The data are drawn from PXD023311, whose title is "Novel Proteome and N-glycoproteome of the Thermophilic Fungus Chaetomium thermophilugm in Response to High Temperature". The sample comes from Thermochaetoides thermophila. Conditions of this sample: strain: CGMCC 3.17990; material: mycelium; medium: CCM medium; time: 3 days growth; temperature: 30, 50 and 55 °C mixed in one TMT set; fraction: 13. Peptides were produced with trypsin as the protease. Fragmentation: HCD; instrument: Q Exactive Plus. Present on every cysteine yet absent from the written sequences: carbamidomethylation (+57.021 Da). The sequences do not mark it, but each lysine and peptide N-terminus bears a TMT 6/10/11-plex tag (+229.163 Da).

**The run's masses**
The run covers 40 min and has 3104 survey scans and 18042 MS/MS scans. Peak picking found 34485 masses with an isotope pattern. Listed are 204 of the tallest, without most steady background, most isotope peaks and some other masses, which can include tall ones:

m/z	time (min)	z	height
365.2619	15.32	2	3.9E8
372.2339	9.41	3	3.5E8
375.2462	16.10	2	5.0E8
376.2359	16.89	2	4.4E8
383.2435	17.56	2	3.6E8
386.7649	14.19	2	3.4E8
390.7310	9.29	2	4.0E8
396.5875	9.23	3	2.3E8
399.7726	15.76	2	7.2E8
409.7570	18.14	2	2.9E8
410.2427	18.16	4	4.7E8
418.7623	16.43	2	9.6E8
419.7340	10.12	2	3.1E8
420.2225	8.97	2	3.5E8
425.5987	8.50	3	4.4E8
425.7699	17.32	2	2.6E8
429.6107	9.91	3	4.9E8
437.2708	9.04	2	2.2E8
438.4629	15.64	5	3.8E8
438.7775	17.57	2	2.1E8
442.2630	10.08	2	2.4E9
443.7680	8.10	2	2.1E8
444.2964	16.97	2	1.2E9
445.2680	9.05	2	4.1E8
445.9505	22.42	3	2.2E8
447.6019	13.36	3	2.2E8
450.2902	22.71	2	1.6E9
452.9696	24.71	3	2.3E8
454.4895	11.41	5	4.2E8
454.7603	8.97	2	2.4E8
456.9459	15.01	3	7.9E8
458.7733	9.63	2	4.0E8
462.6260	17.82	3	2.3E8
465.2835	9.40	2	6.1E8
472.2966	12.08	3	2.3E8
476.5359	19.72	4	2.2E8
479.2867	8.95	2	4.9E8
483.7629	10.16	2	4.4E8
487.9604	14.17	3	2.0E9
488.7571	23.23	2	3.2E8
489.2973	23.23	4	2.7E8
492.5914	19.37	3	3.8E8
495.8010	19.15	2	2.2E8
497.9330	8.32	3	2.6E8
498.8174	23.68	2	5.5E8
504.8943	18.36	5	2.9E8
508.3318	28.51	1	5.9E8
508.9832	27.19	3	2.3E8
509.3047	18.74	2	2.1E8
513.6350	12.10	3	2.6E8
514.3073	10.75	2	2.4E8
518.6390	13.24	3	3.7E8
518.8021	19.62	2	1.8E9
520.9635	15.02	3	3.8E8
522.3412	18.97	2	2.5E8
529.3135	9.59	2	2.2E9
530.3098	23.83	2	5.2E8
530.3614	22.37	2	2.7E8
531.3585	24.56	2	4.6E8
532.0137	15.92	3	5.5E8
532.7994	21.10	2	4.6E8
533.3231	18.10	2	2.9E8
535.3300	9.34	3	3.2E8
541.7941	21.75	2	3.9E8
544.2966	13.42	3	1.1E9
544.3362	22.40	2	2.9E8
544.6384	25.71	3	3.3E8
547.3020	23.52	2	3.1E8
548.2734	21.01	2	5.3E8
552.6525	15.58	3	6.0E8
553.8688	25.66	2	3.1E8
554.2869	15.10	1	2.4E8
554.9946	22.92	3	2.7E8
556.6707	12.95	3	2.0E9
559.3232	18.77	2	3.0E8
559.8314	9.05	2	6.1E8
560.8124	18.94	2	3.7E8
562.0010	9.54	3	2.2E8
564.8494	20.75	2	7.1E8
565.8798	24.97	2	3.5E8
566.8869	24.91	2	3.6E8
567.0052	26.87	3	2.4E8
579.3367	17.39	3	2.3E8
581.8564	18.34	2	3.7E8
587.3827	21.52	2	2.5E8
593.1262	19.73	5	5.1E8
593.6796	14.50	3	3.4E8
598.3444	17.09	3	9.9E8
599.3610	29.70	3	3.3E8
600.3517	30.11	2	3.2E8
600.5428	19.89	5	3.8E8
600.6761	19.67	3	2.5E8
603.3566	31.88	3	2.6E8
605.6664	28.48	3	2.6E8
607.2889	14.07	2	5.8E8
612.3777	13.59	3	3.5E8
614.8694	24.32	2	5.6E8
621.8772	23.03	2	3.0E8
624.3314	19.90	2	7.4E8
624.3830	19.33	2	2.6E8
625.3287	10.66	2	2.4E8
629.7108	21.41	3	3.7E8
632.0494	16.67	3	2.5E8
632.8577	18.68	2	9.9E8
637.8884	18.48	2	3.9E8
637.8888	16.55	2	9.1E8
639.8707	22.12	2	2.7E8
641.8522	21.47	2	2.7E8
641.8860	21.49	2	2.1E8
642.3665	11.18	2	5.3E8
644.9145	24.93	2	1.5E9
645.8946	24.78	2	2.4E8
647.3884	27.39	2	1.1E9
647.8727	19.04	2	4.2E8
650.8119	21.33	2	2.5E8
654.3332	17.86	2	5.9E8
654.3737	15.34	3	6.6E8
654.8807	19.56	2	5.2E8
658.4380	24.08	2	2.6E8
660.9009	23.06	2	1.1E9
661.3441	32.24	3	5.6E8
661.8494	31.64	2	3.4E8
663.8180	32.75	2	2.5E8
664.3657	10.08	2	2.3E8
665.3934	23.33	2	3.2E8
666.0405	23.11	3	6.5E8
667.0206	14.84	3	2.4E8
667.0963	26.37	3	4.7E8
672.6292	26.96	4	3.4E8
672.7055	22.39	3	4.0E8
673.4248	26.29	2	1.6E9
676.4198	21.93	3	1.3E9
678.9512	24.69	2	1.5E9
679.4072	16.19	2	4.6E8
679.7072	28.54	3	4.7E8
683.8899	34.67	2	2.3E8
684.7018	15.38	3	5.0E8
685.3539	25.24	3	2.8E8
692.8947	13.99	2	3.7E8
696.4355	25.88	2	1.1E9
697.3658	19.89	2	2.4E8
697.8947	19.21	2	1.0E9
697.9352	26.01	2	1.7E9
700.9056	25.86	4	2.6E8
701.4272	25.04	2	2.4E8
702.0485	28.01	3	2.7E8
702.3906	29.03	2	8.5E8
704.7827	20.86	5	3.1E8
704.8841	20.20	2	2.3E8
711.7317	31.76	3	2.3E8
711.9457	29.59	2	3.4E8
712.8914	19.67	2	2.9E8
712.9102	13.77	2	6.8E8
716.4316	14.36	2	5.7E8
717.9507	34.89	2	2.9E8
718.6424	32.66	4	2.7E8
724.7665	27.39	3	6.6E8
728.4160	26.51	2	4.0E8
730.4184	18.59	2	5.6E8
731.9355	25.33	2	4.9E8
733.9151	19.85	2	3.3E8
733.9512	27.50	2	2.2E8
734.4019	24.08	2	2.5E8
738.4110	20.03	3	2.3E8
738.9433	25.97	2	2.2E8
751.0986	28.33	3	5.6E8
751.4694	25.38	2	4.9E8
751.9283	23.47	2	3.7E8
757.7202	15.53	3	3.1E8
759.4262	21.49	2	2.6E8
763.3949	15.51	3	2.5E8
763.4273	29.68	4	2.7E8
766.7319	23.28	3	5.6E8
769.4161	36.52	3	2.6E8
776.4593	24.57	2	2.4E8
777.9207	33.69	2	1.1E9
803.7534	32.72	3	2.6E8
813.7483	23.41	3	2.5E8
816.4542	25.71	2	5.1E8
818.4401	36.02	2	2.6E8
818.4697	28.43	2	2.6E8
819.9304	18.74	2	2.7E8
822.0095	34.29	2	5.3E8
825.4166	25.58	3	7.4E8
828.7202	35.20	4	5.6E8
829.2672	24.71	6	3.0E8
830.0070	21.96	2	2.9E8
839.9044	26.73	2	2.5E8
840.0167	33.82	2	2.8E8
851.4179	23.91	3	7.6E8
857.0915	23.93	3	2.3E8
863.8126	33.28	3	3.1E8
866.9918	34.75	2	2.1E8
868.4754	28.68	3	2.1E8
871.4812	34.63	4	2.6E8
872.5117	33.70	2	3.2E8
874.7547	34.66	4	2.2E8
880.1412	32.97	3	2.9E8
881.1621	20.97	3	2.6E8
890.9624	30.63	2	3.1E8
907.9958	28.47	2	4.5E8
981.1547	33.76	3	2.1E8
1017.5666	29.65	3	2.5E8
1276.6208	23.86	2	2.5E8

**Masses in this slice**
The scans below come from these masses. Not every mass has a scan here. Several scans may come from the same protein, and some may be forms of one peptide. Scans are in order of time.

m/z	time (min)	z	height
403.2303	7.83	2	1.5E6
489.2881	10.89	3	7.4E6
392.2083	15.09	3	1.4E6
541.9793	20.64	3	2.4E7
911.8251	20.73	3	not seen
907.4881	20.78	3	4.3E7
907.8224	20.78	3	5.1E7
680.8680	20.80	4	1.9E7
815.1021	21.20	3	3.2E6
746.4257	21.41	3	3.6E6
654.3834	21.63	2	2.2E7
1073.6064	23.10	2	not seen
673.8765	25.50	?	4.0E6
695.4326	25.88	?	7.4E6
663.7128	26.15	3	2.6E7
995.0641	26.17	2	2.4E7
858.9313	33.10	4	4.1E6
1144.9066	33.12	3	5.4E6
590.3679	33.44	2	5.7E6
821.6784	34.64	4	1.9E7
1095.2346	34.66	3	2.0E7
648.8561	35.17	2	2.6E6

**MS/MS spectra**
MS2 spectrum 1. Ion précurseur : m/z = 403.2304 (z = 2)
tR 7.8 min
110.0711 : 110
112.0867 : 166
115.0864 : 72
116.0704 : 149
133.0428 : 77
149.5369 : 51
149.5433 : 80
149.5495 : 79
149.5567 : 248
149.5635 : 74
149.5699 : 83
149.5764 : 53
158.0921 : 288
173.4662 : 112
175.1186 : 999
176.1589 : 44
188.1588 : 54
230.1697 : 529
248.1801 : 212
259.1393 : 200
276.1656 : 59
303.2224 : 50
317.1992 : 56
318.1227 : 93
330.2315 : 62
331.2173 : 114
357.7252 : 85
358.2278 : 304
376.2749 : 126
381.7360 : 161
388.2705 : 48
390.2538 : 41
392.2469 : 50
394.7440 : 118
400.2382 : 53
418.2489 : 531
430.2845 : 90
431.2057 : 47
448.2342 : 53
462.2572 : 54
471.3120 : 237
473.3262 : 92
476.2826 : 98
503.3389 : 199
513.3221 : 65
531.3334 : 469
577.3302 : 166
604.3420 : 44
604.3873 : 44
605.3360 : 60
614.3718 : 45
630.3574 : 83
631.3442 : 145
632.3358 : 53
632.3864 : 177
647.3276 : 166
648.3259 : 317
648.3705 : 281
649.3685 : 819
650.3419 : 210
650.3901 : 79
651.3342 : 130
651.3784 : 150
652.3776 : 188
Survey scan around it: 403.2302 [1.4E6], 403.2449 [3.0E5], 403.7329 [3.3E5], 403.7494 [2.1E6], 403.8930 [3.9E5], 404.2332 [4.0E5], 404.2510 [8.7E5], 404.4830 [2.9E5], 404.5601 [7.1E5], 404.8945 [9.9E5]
What it could be: no confident match

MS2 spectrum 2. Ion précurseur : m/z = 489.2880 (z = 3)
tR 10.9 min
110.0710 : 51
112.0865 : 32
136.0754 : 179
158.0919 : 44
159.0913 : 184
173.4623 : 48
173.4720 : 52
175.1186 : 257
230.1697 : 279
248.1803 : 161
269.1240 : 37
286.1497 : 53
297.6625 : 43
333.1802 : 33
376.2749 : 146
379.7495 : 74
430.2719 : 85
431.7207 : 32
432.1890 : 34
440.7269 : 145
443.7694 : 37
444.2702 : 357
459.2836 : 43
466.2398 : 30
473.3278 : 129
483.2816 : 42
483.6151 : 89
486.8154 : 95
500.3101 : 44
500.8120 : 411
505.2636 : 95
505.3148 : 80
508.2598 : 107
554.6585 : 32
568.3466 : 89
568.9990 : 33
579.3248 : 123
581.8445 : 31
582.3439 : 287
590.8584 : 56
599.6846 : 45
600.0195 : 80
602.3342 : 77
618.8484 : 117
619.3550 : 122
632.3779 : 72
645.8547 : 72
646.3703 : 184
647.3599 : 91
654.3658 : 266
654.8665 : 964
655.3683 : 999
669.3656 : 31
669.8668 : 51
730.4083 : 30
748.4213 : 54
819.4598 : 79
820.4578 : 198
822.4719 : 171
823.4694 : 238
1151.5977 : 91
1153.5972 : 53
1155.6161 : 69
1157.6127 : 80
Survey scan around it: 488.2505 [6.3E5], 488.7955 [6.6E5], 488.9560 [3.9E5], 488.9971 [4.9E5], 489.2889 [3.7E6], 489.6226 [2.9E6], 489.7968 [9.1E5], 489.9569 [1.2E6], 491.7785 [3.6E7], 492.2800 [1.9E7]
What it could be:
  GKNELYQR, probability 0.99
Protein: NAD(P)H-hydrate epimerase (CTHT_0010540, G0S0M4, Chaetomium thermophilum)
Peak assignments:
b5(2+) 500.8120
b4(2+) 444.2702
b6(2+) 582.3439
intact tag 230.1697
y1 175.1186
b7(2+) 646.3703
immonium Y 136.0754
y4 579.3248
parent-NH3(3+) 483.6151
b3(2+) 379.7495
y2-NH3 286.1497
y1-NH3 158.0919
parent-H2O(3+) 483.2816
immonium R-NH3 112.0865
y3 466.2398

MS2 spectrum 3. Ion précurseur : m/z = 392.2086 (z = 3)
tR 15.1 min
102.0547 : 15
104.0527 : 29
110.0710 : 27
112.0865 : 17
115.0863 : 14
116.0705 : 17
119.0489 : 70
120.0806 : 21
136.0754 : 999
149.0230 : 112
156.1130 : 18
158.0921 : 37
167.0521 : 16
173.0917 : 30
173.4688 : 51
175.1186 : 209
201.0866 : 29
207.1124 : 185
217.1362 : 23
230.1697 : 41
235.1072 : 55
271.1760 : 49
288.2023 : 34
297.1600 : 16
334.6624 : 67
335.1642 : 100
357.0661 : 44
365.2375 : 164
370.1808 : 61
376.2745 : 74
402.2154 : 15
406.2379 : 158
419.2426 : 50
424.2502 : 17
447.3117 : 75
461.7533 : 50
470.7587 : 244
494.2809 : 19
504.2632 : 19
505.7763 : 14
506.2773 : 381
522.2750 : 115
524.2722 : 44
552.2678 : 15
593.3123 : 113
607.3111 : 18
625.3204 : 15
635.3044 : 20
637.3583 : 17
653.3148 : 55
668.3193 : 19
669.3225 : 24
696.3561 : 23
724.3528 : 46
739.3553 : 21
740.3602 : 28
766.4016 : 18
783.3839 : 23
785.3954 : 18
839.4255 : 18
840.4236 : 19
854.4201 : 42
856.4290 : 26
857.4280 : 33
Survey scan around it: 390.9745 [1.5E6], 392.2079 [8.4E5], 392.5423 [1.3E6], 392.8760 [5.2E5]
What it could be:
  YAEYMLR, probability 0.90
Protein: Glyceraldehyde-3-phosphate dehydrogenase (CTHT_0004880, G0RXZ8, Chaetomium thermophilum)
Peak assignments:
immonium Y 136.0754
y1 175.1186
a1 365.2375
b3 593.3123
y3 419.2426
y2-NH3 271.1760
intact tag 230.1697
y1-NH3 158.0921
y2 288.2023
immonium M 104.0527
immonium R-NH3 112.0865
y3-NH3 402.2154
immonium E 102.0547

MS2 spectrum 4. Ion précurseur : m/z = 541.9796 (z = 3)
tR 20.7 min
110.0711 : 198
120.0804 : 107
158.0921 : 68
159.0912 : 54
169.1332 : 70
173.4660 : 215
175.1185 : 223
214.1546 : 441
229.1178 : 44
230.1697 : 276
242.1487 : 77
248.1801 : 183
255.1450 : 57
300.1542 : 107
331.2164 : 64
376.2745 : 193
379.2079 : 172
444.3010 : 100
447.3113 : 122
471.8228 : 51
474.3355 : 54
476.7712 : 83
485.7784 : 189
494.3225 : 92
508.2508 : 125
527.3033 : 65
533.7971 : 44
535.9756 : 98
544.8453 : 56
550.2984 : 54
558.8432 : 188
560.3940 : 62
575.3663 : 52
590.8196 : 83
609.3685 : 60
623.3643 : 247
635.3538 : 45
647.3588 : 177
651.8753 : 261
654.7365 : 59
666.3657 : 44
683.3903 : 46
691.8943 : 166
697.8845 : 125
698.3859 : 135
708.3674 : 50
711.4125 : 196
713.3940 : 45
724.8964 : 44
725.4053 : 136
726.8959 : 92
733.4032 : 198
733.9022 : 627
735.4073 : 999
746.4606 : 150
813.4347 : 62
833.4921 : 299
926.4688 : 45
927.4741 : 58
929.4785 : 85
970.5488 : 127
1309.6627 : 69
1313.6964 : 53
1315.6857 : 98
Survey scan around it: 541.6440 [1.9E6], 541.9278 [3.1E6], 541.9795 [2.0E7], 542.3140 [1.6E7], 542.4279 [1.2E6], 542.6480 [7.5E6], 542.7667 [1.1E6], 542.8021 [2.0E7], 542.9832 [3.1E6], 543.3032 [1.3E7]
What it could be:
  TIWKEEGFR, probability 0.99
Protein: Mitochondrial aspartate-glutamate transporter AGC1 (CTHT_0052990, G0SDU1, Chaetomium thermophilum)
Peak assignments:
intact tag 230.1697
b7(2+) 651.8753
b6(2+) 623.3643
y1 175.1185
b5(2+) 558.8432
y8(2+) 647.3588
y3 379.2079
b8(2+) 725.4053
y4 508.2508
immonium F 120.0804
b2 444.3010
parent-H2O(3+) 535.9756
b4(2+) 494.3225
y7(2+) 590.8196
y1-NH3 158.0921
b1 331.2164
immonium W 159.0912

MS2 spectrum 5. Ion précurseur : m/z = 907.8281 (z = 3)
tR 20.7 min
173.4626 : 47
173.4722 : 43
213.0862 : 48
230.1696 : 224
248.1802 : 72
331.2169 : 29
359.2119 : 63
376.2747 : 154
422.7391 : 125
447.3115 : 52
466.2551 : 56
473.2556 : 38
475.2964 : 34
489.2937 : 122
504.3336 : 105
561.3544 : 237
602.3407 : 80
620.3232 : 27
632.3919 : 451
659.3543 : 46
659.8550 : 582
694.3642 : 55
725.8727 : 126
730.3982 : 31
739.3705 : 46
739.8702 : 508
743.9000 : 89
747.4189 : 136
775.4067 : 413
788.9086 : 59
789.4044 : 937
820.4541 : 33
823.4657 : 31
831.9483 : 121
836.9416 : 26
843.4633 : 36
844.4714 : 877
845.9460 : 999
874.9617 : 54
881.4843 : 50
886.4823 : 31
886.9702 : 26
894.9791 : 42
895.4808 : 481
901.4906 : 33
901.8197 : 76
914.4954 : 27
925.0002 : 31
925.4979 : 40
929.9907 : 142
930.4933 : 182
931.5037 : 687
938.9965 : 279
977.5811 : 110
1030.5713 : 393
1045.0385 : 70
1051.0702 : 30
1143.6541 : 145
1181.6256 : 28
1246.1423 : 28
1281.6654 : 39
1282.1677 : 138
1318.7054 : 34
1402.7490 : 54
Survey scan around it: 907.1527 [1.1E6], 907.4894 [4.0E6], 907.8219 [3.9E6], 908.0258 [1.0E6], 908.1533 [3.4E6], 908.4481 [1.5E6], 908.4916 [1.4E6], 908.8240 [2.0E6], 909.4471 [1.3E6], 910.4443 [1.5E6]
What it could be:
  ENFKPEDCVIVSPDAGGAK at M+1, probability 0.90
Protein: ribose-phosphate diphosphokinase (CTHT_0035470, G0S6S9, Chaetomium thermophilum)
Peak assignments:
b10(2+) 845.9460
b9(2+) 789.4044
y7 844.4714
y8 931.5037
b7(2+) 659.8550
b8(2+) 739.8702
b11(2+) 895.4808
y5 632.3919
y9 1030.5713
b12(2+) 938.9965
y4 561.3544
intact tag 230.1696
b12-H2O(2+) iso1 930.4933
y1 376.2747
y10 1143.6541
b12-H2O(2+) 929.9907
y6 747.4189
y7(2+) 422.7391
b4(2+) 489.2937
b4 977.5811
y3 504.3336
b6(2+) 602.3407
parent-NH3(3+) 901.8197
b14(2+) 1045.0385
b1 359.2119
y8(2+) 466.2551
y12 1402.7490
y2 447.3115
PD internal 213.0862
b2 473.2556
b7 1318.7054
parent-H2O(3+) 901.4906
b11-H2O(2+) 886.4823
y6-NH3 730.3982
y16(2+) 1051.0702
a1 331.2169
y18(2+) 1181.6256
b3 620.3232
b11-NH3(2+) 886.9702
b10-H2O(2+) 836.9416

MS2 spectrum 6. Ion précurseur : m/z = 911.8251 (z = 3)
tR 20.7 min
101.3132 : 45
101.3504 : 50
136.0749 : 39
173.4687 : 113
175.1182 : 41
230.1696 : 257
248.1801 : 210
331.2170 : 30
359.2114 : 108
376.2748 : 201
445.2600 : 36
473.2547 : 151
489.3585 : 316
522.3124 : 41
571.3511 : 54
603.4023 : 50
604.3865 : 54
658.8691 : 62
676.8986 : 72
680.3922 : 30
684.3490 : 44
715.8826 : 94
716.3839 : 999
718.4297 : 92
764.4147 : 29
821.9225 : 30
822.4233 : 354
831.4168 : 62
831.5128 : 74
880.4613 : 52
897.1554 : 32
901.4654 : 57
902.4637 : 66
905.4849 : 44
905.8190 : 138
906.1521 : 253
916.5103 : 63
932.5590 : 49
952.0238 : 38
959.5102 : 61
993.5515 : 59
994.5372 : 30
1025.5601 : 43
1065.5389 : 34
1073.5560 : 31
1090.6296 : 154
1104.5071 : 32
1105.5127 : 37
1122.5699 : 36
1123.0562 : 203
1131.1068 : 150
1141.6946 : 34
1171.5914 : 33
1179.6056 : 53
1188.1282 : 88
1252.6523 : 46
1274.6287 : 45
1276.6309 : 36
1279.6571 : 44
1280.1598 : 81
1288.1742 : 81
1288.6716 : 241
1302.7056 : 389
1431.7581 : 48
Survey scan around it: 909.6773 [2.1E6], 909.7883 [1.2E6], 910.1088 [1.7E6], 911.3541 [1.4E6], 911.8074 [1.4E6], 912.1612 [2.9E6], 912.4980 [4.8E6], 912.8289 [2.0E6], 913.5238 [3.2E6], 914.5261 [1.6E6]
What it could be:
  ENPNFAGKDPDSATLNDIK, probability 0.99
Protein: 2,5-diamino-6-ribosylamino-4(3H)-pyrimidinone 5'-phosphate reductase (CTHT_0033310, G0S5K8, Chaetomium thermophilum)
Peak assignments:
b9(2+) 716.3839
y10 1302.7056
b11(2+) 822.4233
y2 489.3585
intact tag 230.1696
parent-NH3(3+) 906.1521
b17(2+) 1123.0562
y1 376.2748
y8 1090.6296
b2 473.2547
y17(2+) 1131.1068
parent-H2O(3+) 905.8190
b1 359.2114
y4 718.4297
y18(2+) 1188.1282
y5 831.5128
y13(2+) 916.5103
b8(2+) 658.8691
b5 831.4168
b13(2+) 901.4654
y3 604.3865
b18(2+) 1179.6056
y6 932.5590
b9 1431.7581
b4 684.3490
y15(2+) 1025.5601
y14(2+) 952.0238
a2 445.2600
b16(2+) 1065.5389
a1 331.2170

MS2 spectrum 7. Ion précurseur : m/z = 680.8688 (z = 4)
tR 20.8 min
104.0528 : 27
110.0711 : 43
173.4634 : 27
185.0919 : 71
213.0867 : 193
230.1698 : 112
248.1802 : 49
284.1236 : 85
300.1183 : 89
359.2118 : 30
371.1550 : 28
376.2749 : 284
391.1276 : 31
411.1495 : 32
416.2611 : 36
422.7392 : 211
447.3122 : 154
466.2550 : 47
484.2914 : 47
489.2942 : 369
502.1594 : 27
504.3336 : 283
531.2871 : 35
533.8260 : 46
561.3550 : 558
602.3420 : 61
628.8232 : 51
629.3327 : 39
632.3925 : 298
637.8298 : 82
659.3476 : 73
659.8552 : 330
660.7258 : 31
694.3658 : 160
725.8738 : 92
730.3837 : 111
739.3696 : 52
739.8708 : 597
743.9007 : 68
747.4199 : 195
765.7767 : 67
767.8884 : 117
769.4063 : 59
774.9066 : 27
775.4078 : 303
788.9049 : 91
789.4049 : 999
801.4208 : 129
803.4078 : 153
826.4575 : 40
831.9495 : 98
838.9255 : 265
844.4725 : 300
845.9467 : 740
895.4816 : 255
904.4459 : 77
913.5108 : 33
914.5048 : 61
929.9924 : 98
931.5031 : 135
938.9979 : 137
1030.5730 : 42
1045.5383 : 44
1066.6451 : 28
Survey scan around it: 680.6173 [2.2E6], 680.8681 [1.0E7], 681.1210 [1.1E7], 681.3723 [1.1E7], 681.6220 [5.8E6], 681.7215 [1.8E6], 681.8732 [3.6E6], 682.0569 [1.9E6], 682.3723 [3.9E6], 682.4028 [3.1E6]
What it could be:
  ENFKPEDCVIVSPDAGGAK, probability 0.99
Protein: ribose-phosphate diphosphokinase (CTHT_0035470, G0S6S9, Chaetomium thermophilum)
Peak assignments:
b9(2+) 789.4049
b10(2+) 845.9467
b8(2+) 739.8708
y4 561.3550
b4(2+) 489.2942
b7(2+) 659.8552
y7 844.4725
y5 632.3925
y1 376.2749
y3 504.3336
b11(2+) 895.4816
y7(2+) 422.7392
y6 747.4199
PD internal 213.0867
y2 447.3122
b12(2+) 938.9979
y8 931.5031
intact tag 230.1698
b12-H2O(2+) 929.9924
SPD internal 300.1183
PDA internal 284.1236
SP internal 185.0919
b6(2+) 602.3420
y8(2+) 466.2550
y9 1030.5730
y7-H2O 826.4575
b1 359.2118
SPDA internal 371.1550
PEDC internal 502.1594

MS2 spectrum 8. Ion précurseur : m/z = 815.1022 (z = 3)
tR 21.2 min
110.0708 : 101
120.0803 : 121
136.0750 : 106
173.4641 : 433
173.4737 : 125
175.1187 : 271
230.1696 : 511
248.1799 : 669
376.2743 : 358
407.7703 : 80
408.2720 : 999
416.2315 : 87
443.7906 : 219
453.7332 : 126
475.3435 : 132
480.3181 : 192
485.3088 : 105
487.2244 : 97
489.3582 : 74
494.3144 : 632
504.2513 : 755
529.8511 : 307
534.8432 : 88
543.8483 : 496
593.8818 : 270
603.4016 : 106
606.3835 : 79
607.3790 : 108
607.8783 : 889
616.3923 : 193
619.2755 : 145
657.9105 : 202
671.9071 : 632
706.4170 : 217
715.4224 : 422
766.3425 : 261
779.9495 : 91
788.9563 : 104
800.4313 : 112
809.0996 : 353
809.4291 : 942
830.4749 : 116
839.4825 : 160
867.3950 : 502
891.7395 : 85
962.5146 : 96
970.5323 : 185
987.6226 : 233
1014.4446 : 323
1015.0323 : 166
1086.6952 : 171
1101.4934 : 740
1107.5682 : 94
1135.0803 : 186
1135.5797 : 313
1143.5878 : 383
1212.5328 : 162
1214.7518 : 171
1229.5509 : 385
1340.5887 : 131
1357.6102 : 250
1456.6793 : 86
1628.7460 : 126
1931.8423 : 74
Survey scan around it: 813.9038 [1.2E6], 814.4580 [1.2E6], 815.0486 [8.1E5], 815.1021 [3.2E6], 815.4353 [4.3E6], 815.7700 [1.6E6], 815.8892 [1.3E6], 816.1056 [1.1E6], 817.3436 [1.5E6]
What it could be:
  LKDATVQQSFTFDNTNR, probability 0.99
Protein: P68 RBP/TagC-like beta-propeller domain-containing protein (CTHT_0065190, G0SG64, Chaetomium thermophilum)
Peak assignments:
b3(2+) 408.2720
parent-NH3(3+) 809.4291
b7(2+) 607.8783
y4 504.2513
y9 1101.4934
b5(2+) 494.3144
b8(2+) 671.9071
intact tag 230.1696
y7 867.3950
b6(2+) 543.8483
b9(2+) 715.4224
y10 1229.5509
parent-H2O(3+) 809.0996
y1 175.1187
y6 766.3425
y11 1357.6102
b5 987.6226
b4(2+) 443.7906
b9-H2O(2+) 706.4170
b13(2+) 970.5323
b6 1086.6952
b7 1214.7518
y10-NH3 1212.5328
b11(2+) 839.4825
y5 619.2755
y11-NH3 1340.5887
immonium F 120.0803
b11-H2O(2+) 830.4749
b5-H2O(2+) 485.3088
b10(2+) 788.9563
y4-NH3 487.2244
b10-H2O(2+) 779.9495
b6-H2O(2+) 534.8432
y12 1456.6793

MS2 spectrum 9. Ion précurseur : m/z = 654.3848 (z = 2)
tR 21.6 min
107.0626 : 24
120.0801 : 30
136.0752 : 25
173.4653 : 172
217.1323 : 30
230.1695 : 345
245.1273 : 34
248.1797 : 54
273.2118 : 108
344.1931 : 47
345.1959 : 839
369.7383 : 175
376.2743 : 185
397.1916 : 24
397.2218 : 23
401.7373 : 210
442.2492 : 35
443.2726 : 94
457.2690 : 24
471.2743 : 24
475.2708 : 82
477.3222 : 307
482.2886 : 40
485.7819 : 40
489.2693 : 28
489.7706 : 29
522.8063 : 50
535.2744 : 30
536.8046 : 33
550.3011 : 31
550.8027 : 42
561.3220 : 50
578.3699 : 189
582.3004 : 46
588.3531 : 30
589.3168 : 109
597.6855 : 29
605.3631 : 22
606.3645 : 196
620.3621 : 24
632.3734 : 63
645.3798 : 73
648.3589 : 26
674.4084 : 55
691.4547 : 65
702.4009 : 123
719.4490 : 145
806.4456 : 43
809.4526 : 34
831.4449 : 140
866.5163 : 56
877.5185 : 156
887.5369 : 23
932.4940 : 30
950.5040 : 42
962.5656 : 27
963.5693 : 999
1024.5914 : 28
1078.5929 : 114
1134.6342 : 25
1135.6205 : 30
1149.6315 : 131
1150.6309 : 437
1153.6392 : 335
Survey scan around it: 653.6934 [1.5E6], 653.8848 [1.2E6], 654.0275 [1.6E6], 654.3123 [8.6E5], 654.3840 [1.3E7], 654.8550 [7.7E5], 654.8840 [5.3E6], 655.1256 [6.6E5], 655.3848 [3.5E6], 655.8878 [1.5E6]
What it could be:
  DPFIETK, probability 0.99
Protein: Glyceraldehyde-3-phosphate dehydrogenase (CTHT_0004880, G0RXZ8, Chaetomium thermophilum)
Peak assignments:
y6 963.5693
b1 345.1959
intact tag 230.1695
y2 477.3222
y3 606.3645
y1 376.2743
y4 719.4490
b5 831.4449
b4 702.4009
b3 589.3168
parent-H2O(2+) 645.3798
y5 866.5163
a4 674.4084
a3 561.3220
y6(2+) 482.2886
b2 442.2492
PF internal 245.1273
PF-CO internal 217.1323
immonium F 120.0801
b6 932.4940
y3-H2O 588.3531

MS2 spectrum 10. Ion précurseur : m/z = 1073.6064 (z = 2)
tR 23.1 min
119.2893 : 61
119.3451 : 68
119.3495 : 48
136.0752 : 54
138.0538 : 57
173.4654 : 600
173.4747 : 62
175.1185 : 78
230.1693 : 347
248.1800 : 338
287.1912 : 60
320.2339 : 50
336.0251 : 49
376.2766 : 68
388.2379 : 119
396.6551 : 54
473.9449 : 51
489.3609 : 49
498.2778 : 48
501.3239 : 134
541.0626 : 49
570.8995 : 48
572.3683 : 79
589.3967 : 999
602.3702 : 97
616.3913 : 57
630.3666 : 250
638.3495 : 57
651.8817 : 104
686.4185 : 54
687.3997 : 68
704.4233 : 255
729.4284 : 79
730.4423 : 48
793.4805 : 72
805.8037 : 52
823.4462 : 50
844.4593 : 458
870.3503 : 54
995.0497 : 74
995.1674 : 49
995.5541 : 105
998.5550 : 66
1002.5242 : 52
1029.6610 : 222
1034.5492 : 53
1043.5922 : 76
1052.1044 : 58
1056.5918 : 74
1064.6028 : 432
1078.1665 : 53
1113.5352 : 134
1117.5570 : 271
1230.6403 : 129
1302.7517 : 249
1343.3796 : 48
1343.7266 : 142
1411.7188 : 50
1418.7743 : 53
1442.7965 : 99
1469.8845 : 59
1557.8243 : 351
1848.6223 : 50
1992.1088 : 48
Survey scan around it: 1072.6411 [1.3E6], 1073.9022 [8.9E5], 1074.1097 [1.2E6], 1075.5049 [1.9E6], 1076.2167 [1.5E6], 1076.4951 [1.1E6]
What it could be:
  GTIEVDGTDLIVN(deam)GKR, probability 0.99
Protein: Glyceraldehyde-3-phosphate dehydrogenase (CTHT_0004880, G0RXZ8, Chaetomium thermophilum)
Peak assignments:
y3 589.3967
b6 844.4593
parent-H2O(2+) 1064.6028
b13 1557.8243
intact tag 230.1693
b9 1117.5570
y4 704.4233
b4 630.3666
y10 1302.7517
y7 1029.6610
b11 1343.7266
b3 501.3239
b10 1230.6403
b2 388.2379
y10(2+) 651.8817
b12 1442.7965
a4 602.3702
y3-NH3 572.3683
b5 729.4284
y1 175.1185
y4-NH3 687.3997
b1 287.1912
y4-H2O 686.4185
b8 1002.5242
y13(2+) 823.4462

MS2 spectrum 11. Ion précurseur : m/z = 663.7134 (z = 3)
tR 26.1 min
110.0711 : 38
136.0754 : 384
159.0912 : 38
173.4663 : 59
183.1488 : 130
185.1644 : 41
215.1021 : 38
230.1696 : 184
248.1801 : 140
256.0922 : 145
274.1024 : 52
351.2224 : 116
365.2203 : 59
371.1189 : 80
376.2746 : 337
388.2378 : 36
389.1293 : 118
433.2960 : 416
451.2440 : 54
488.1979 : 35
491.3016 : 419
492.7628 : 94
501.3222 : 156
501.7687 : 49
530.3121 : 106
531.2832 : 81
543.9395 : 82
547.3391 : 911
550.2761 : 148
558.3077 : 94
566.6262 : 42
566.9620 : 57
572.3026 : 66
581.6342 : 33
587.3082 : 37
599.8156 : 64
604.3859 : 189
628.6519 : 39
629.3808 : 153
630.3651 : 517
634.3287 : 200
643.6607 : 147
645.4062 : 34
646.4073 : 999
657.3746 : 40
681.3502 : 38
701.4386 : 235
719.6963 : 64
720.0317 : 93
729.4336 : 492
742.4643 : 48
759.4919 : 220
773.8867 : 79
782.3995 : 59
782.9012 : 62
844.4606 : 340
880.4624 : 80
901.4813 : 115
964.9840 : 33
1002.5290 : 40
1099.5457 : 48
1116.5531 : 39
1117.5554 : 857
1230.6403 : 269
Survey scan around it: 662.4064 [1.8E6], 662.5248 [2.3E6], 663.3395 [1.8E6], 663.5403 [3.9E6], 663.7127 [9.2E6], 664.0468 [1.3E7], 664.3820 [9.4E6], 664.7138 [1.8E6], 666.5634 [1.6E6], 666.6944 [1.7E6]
Relative to scan 10, the neutral mass is about 157.08 Da lighter. Recurring here: scan 10's b2, b3, b4, b5, b6, b8, b9 and b10. Moved by the same mass: that scan's y4 to 547.3391 (y3 here).
What it could be:
  GTIEVDGTDLIVNGK, probability 0.99
Protein: Glyceraldehyde-3-phosphate dehydrogenase (CTHT_0004880, G0RXZ8, Chaetomium thermophilum)
Peak assignments:
y4 646.4073
y3 547.3391
b9 1117.5554
b4 630.3651
b5 729.4336
y2 433.2960
b6 844.4606
y1 376.2746
b10 1230.6403
a5 701.4386
y5 759.4919
intact tag 230.1696
b3 501.3222
y4-NH3 629.3808
DGT-H2O internal 256.0922
DGTD internal 389.1293
b7 901.4813
y3-NH3 530.3121
DGT internal 274.1024
y5-NH3 742.4643
b9-H2O 1099.5457
b8 1002.5290
VD internal 215.1021
b2 388.2378

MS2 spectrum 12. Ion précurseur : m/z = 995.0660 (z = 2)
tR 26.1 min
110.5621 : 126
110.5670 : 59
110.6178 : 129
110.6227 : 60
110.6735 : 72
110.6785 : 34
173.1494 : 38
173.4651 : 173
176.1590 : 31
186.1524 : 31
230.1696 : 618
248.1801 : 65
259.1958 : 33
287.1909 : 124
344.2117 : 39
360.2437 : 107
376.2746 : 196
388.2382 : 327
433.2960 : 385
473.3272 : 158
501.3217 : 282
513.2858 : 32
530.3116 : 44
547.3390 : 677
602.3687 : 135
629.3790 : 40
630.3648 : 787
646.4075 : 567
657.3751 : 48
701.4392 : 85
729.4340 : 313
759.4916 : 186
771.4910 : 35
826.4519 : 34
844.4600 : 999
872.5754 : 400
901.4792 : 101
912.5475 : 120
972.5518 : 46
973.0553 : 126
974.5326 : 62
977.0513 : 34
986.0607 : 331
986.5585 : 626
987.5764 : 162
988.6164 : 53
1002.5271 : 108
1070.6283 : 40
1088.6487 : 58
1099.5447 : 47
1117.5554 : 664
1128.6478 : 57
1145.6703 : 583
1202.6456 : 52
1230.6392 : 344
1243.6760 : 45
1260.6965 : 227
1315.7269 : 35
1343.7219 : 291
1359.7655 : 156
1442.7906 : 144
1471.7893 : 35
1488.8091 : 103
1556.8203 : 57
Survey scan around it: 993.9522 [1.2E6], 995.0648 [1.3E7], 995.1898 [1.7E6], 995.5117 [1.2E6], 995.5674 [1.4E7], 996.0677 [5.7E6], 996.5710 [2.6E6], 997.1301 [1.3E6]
Same neutral mass as scan 11, in a different charge state and at about the same time. Recurring here: that scan's b8, b9, b10, y1, y2, y3, y4 and y5.
What it could be:
  GTIEVDGTDLIVNGK, probability 0.99
Protein: Glyceraldehyde-3-phosphate dehydrogenase (CTHT_0004880, G0RXZ8, Chaetomium thermophilum)
Peak assignments:
b6 844.4600
b4 630.3648
y3 547.3390
b9 1117.5554
parent-NH3(2+) 986.5585
intact tag 230.1696
y9 1145.6703
y4 646.4075
y6 872.5754
y2 433.2960
b10 1230.6392
parent-H2O(2+) 986.0607
b2 388.2382
b5 729.4340
b11 1343.7219
b3 501.3217
y10 1260.6965
y1 376.2746
y5 759.4916
a3 473.3272
y11 1359.7655
b12 1442.7906
a4 602.3687
b1 287.1909
b8 1002.5271
a2 360.2437
y12 1488.8091
b7 901.4792
a5 701.4392
a8 974.5326
y8 1088.6487
b13 1556.8203
y9-NH3 1128.6478
a10 1202.6456
b9-H2O 1099.5447
y10-NH3 1243.6760
y3-NH3 530.3116
y8-H2O 1070.6283
y4-NH3 629.3790
a11 1315.7269
y12-NH3 1471.7893
b6-H2O 826.4519
a1 259.1958

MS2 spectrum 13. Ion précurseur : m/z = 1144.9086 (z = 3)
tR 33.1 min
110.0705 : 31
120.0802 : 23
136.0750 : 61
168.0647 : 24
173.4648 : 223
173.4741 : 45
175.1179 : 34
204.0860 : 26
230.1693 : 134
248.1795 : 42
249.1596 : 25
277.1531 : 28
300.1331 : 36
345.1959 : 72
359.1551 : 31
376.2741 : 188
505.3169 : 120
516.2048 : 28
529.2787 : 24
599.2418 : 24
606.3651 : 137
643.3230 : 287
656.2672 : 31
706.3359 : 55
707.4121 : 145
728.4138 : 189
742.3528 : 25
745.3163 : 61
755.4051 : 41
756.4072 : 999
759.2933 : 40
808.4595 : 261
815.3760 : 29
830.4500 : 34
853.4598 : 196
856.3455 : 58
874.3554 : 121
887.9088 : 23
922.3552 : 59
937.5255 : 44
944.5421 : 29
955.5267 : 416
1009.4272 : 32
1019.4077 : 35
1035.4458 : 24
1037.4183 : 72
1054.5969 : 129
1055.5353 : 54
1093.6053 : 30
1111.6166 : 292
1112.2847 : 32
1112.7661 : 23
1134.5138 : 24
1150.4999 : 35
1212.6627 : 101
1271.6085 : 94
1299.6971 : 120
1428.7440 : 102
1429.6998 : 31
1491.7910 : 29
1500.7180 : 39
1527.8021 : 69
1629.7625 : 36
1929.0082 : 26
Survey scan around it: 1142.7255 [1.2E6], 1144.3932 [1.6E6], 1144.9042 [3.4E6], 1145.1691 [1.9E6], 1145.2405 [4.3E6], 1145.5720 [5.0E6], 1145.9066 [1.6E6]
What it could be:
  DPSNIPW(ox)SETGAEYIVESTGVFTTTEK, probability 0.90
Protein: Glyceraldehyde-3-phosphate dehydrogenase (CTHT_0004880, G0RXZ8, Chaetomium thermophilum)
Peak assignments:
b5 756.4072
y6 955.5267
y8 1111.6166
b4 643.3230
y5 808.4595
b6 853.4598
a5 728.4138
y1 376.2741
y4 707.4121
y3 606.3651
intact tag 230.1693
y7 1054.5969
y2 505.3169
y10 1299.6971
y11 1428.7440
y9 1212.6627
b9 1271.6085
b1 345.1959
y12 1527.8021
immonium Y 136.0750
b7 1055.5353
y6-H2O 937.5255
y12-H2O(2+) 755.4051
b12 1500.7180
b13 1629.7625
PW(ox) internal 300.1331
ETGA internal 359.1551
y8-H2O 1093.6053
PW(ox)SE internal 516.2048
YI internal 277.1531
YI-CO internal 249.1596
b3 529.2787
immonium F 120.0802

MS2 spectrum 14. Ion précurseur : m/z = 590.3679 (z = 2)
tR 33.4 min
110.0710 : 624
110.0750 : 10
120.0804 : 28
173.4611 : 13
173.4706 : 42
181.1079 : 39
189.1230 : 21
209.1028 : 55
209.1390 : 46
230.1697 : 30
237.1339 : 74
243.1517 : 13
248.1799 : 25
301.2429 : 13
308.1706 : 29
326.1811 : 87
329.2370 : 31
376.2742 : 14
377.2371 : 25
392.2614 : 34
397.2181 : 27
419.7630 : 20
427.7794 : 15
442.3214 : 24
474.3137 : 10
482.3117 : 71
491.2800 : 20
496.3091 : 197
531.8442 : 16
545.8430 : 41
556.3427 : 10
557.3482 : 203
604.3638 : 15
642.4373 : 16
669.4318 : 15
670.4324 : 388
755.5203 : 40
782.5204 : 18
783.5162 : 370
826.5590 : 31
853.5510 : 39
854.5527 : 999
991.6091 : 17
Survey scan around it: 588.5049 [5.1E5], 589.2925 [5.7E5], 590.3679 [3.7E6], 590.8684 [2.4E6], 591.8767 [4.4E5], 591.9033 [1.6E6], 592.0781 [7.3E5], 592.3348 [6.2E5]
What it could be:
  VLDLIAHVA, probability 0.99
Protein: Glyceraldehyde-3-phosphate dehydrogenase (CTHT_0004880, G0RXZ8, Chaetomium thermophilum)
Peak assignments:
b6 854.5527
immonium H 110.0710
b4 670.4324
b5 783.5162
b3 557.3482
b7(2+) 496.3091
y3 326.1811
HV internal 237.1339
AH internal 209.1028
HV-CO internal 209.1390
b8(2+) 545.8430
a5 755.5203
AH-CO internal 181.1079
a6 826.5590
b1 329.2370
intact tag 230.1697
y3-H2O 308.1706
y4 397.2181
b2 442.3214
y2 189.1230
b7 991.6091
a4 642.4373
a1 301.2429

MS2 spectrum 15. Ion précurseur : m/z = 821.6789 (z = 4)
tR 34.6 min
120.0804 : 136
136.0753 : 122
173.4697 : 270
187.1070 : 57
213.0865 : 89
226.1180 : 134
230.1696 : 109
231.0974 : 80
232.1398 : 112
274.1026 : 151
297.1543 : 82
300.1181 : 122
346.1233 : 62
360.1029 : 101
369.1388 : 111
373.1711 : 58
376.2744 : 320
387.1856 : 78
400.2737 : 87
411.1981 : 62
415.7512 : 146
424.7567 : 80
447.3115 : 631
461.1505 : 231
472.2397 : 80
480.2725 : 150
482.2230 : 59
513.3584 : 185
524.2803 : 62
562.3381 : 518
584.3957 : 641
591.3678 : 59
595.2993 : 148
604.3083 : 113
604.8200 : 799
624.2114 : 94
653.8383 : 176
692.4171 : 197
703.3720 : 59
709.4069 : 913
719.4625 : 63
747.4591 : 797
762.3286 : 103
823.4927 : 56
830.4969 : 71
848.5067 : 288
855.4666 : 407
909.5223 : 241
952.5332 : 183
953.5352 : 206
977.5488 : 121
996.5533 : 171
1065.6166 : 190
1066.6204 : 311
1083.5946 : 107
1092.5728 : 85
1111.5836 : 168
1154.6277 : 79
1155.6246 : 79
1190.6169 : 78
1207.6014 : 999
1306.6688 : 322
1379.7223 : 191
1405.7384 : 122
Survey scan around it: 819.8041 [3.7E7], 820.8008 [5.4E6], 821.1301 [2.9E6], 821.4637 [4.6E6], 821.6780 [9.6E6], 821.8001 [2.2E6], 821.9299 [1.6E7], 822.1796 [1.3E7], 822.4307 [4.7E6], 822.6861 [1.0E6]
What it could be:
  GILAYTEDDVVSADLLGNPN(deam)SSIFDAK, probability 0.98
Protein: Glyceraldehyde-3-phosphate dehydrogenase (CTHT_0004880, G0RXZ8, Chaetomium thermophilum)
Peak assignments:
b9 1207.6014
y4 709.4069
y9(2+) 604.8200
b5 747.4591
b4 584.3957
y2 447.3115
y3 562.3381
b10 1306.6688
y1 376.2744
b6 848.5067
y6 909.5223
TEDD internal 461.1505
b3 513.3584
y7 996.5533
y8 1111.5836
SAD internal 274.1026
immonium F 120.0804
immonium Y 136.0753
b11 1405.7384
PN(deam)S internal 300.1181
b7 977.5488
intact tag 230.1696
EDD internal 360.1029
PN(deam) internal 213.0865
b2 400.2737
b8 1092.5728
TE internal 231.0974
SADL internal 387.1856
y9-H2O 1190.6169
b6-H2O 830.4969
a5 719.4625
TED internal 346.1233
VSAD internal 373.1711
VS internal 187.1070

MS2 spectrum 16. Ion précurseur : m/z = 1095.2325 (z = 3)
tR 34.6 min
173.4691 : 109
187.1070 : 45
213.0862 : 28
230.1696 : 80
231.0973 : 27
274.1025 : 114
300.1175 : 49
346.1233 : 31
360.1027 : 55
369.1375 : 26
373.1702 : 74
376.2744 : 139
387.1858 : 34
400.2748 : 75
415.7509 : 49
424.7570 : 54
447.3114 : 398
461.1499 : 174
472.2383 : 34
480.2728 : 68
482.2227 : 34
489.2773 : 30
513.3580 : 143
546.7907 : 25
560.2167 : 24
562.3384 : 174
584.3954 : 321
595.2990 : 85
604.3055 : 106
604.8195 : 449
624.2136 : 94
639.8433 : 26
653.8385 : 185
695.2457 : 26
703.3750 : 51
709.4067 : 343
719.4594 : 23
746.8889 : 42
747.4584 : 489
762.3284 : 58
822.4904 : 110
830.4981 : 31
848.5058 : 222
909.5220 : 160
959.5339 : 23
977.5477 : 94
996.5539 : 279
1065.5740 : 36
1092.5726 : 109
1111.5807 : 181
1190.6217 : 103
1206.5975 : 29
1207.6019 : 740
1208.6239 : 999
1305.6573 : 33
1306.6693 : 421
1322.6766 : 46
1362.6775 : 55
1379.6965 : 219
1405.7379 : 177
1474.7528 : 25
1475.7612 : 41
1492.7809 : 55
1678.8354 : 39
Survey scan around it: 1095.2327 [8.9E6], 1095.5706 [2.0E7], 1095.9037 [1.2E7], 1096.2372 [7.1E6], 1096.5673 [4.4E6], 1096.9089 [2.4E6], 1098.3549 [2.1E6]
The same neutral mass as scan 15, at another charge and at about the same time. Recurring here: scan 15's y1, y2, y3, y4, y6, y7, y8 and y9(2+).
What it could be:
  GILAYTEDDVVSADLLGNPN(deam)SSIFDAK, probability 0.99
Protein: Glyceraldehyde-3-phosphate dehydrogenase (CTHT_0004880, G0RXZ8, Chaetomium thermophilum)
Peak assignments:
y9 1208.6239
b9 1207.6019
b5 747.4584
y9(2+) 604.8195
b10 1306.6693
y2 447.3114
y4 709.4067
b4 584.3954
y7 996.5539
b6 848.5058
y11 1379.6965
y8 1111.5807
b11 1405.7379
y3 562.3384
TEDD internal 461.1499
y6 909.5220
b3 513.3580
y1 376.2744
SAD internal 274.1025
y5 822.4904
b8 1092.5726
y9-H2O 1190.6217
b7 977.5477
intact tag 230.1696
b2 400.2748
VSAD internal 373.1702
EDD internal 360.1027
y11-NH3 1362.6775
b12 1492.7809
PN(deam)S internal 300.1175
y10 1322.6766
VS internal 187.1070
y12(2+) 746.8889
y12-NH3 1475.7612
b14 1678.8354
SADL internal 387.1858
y10-NH3 1305.6573
TED internal 346.1233
b6-H2O 830.4981
PN(deam) internal 213.0862
TE internal 231.0973
b12-H2O 1474.7528
b7-H2O 959.5339
a5 719.4594

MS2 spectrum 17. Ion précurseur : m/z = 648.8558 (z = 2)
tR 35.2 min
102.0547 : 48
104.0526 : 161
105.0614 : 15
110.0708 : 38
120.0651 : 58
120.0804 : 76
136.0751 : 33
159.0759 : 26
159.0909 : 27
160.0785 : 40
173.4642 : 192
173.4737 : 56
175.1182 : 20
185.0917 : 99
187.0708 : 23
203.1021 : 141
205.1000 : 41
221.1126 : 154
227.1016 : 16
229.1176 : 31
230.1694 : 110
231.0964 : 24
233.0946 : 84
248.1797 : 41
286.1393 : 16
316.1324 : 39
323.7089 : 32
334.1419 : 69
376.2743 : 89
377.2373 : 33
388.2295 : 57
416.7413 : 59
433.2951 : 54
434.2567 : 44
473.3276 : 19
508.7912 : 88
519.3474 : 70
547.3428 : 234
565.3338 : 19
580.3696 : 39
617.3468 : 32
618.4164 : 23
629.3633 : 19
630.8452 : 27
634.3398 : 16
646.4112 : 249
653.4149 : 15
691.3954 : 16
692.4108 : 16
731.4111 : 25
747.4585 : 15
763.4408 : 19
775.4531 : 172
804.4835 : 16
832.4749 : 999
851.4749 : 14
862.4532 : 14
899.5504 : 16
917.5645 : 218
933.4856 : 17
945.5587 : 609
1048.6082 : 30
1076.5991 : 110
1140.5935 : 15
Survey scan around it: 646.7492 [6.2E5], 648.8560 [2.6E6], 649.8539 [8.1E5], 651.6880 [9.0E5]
What it could be:
  FGIVEGLMTT, probability 0.99
Protein: Glyceraldehyde-3-phosphate dehydrogenase (CTHT_0004880, G0RXZ8, Chaetomium thermophilum)
Peak assignments:
b6 832.4749
b7 945.5587
b4 646.4112
b3 547.3428
a7 917.5645
b5 775.4531
immonium M 104.0526
y2 221.1126
y2-H2O 203.1021
intact tag 230.1694
b8 1076.5991
MT internal 233.0946
immonium F 120.0804
a3 519.3474
y3-H2O 334.1419
y1 120.0651
y1-H2O 102.0547
b2 434.2567
MT-CO internal 205.1000
b1 377.2373
VE internal 229.1176
a8 1048.6082
EG-CO internal 159.0759
EG internal 187.0708
a4 618.4164
a6 804.4835
VEG internal 286.1393
a5 747.4585

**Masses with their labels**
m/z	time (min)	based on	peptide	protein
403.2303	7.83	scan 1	unassigned	-
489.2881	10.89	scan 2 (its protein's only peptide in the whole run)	GKNELYQR	NAD(P)H-hydrate epimerase (G0S0M4) (rests on one peptide)
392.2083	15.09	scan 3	YAEYMLR	Glyceraldehyde-3-phosphate dehydrogenase (G0RXZ8)
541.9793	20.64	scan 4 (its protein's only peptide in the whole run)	TIWKEEGFR	Mitochondrial aspartate-glutamate transporter AGC1 (G0SDU1) (rests on one peptide)
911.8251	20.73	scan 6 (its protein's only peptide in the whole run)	ENPNFAGKDPDSATLNDIK	2,5-diamino-6-ribosylamino-4(3H)-pyrimidinone 5'-phosphate reductase (G0S5K8) (rests on one peptide)
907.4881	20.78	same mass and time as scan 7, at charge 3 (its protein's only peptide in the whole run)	ENFKPEDCVIVSPDAGGAK	ribose-phosphate diphosphokinase (G0S6S9) (rests on one peptide)
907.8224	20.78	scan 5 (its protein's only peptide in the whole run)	ENFKPEDCVIVSPDAGGAK at M+1	ribose-phosphate diphosphokinase (G0S6S9) (rests on one peptide)
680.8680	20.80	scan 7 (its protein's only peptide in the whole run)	ENFKPEDCVIVSPDAGGAK	ribose-phosphate diphosphokinase (G0S6S9) (rests on one peptide)
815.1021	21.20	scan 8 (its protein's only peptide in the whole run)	LKDATVQQSFTFDNTNR	P68 RBP/TagC-like beta-propeller domain-containing protein (G0SG64) (rests on one peptide)
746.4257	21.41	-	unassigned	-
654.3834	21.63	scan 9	DPFIETK	Glyceraldehyde-3-phosphate dehydrogenase (G0RXZ8)
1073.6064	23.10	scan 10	GTIEVDGTDLIVN(deam)GKR	Glyceraldehyde-3-phosphate dehydrogenase (G0RXZ8)
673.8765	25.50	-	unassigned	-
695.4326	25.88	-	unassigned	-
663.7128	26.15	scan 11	GTIEVDGTDLIVNGK	Glyceraldehyde-3-phosphate dehydrogenase (G0RXZ8)
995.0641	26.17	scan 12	GTIEVDGTDLIVNGK	Glyceraldehyde-3-phosphate dehydrogenase (G0RXZ8)
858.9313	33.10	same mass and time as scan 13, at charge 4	DPSNIPW(ox)SETGAEYIVESTGVFTTTEK	Glyceraldehyde-3-phosphate dehydrogenase (G0RXZ8)
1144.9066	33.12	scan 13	DPSNIPW(ox)SETGAEYIVESTGVFTTTEK	Glyceraldehyde-3-phosphate dehydrogenase (G0RXZ8)
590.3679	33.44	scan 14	VLDLIAHVA	Glyceraldehyde-3-phosphate dehydrogenase (G0RXZ8)
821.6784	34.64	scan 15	GILAYTEDDVVSADLLGNPN(deam)SSIFDAK	Glyceraldehyde-3-phosphate dehydrogenase (G0RXZ8)
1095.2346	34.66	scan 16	GILAYTEDDVVSADLLGNPN(deam)SSIFDAK	Glyceraldehyde-3-phosphate dehydrogenase (G0RXZ8)
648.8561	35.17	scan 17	FGIVEGLMTT	Glyceraldehyde-3-phosphate dehydrogenase (G0RXZ8)

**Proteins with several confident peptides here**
- Scans 3, 9, 10, 11, 12, 13, 14, 15, 16 and 17: 8 peptides of Glyceraldehyde-3-phosphate dehydrogenase (CTHT_0004880, G0RXZ8, Chaetomium thermophilum). These scans cover residues 34-47, 57-72, 80-106, 167-176, 271-297 and 323-331 of its 338 residues.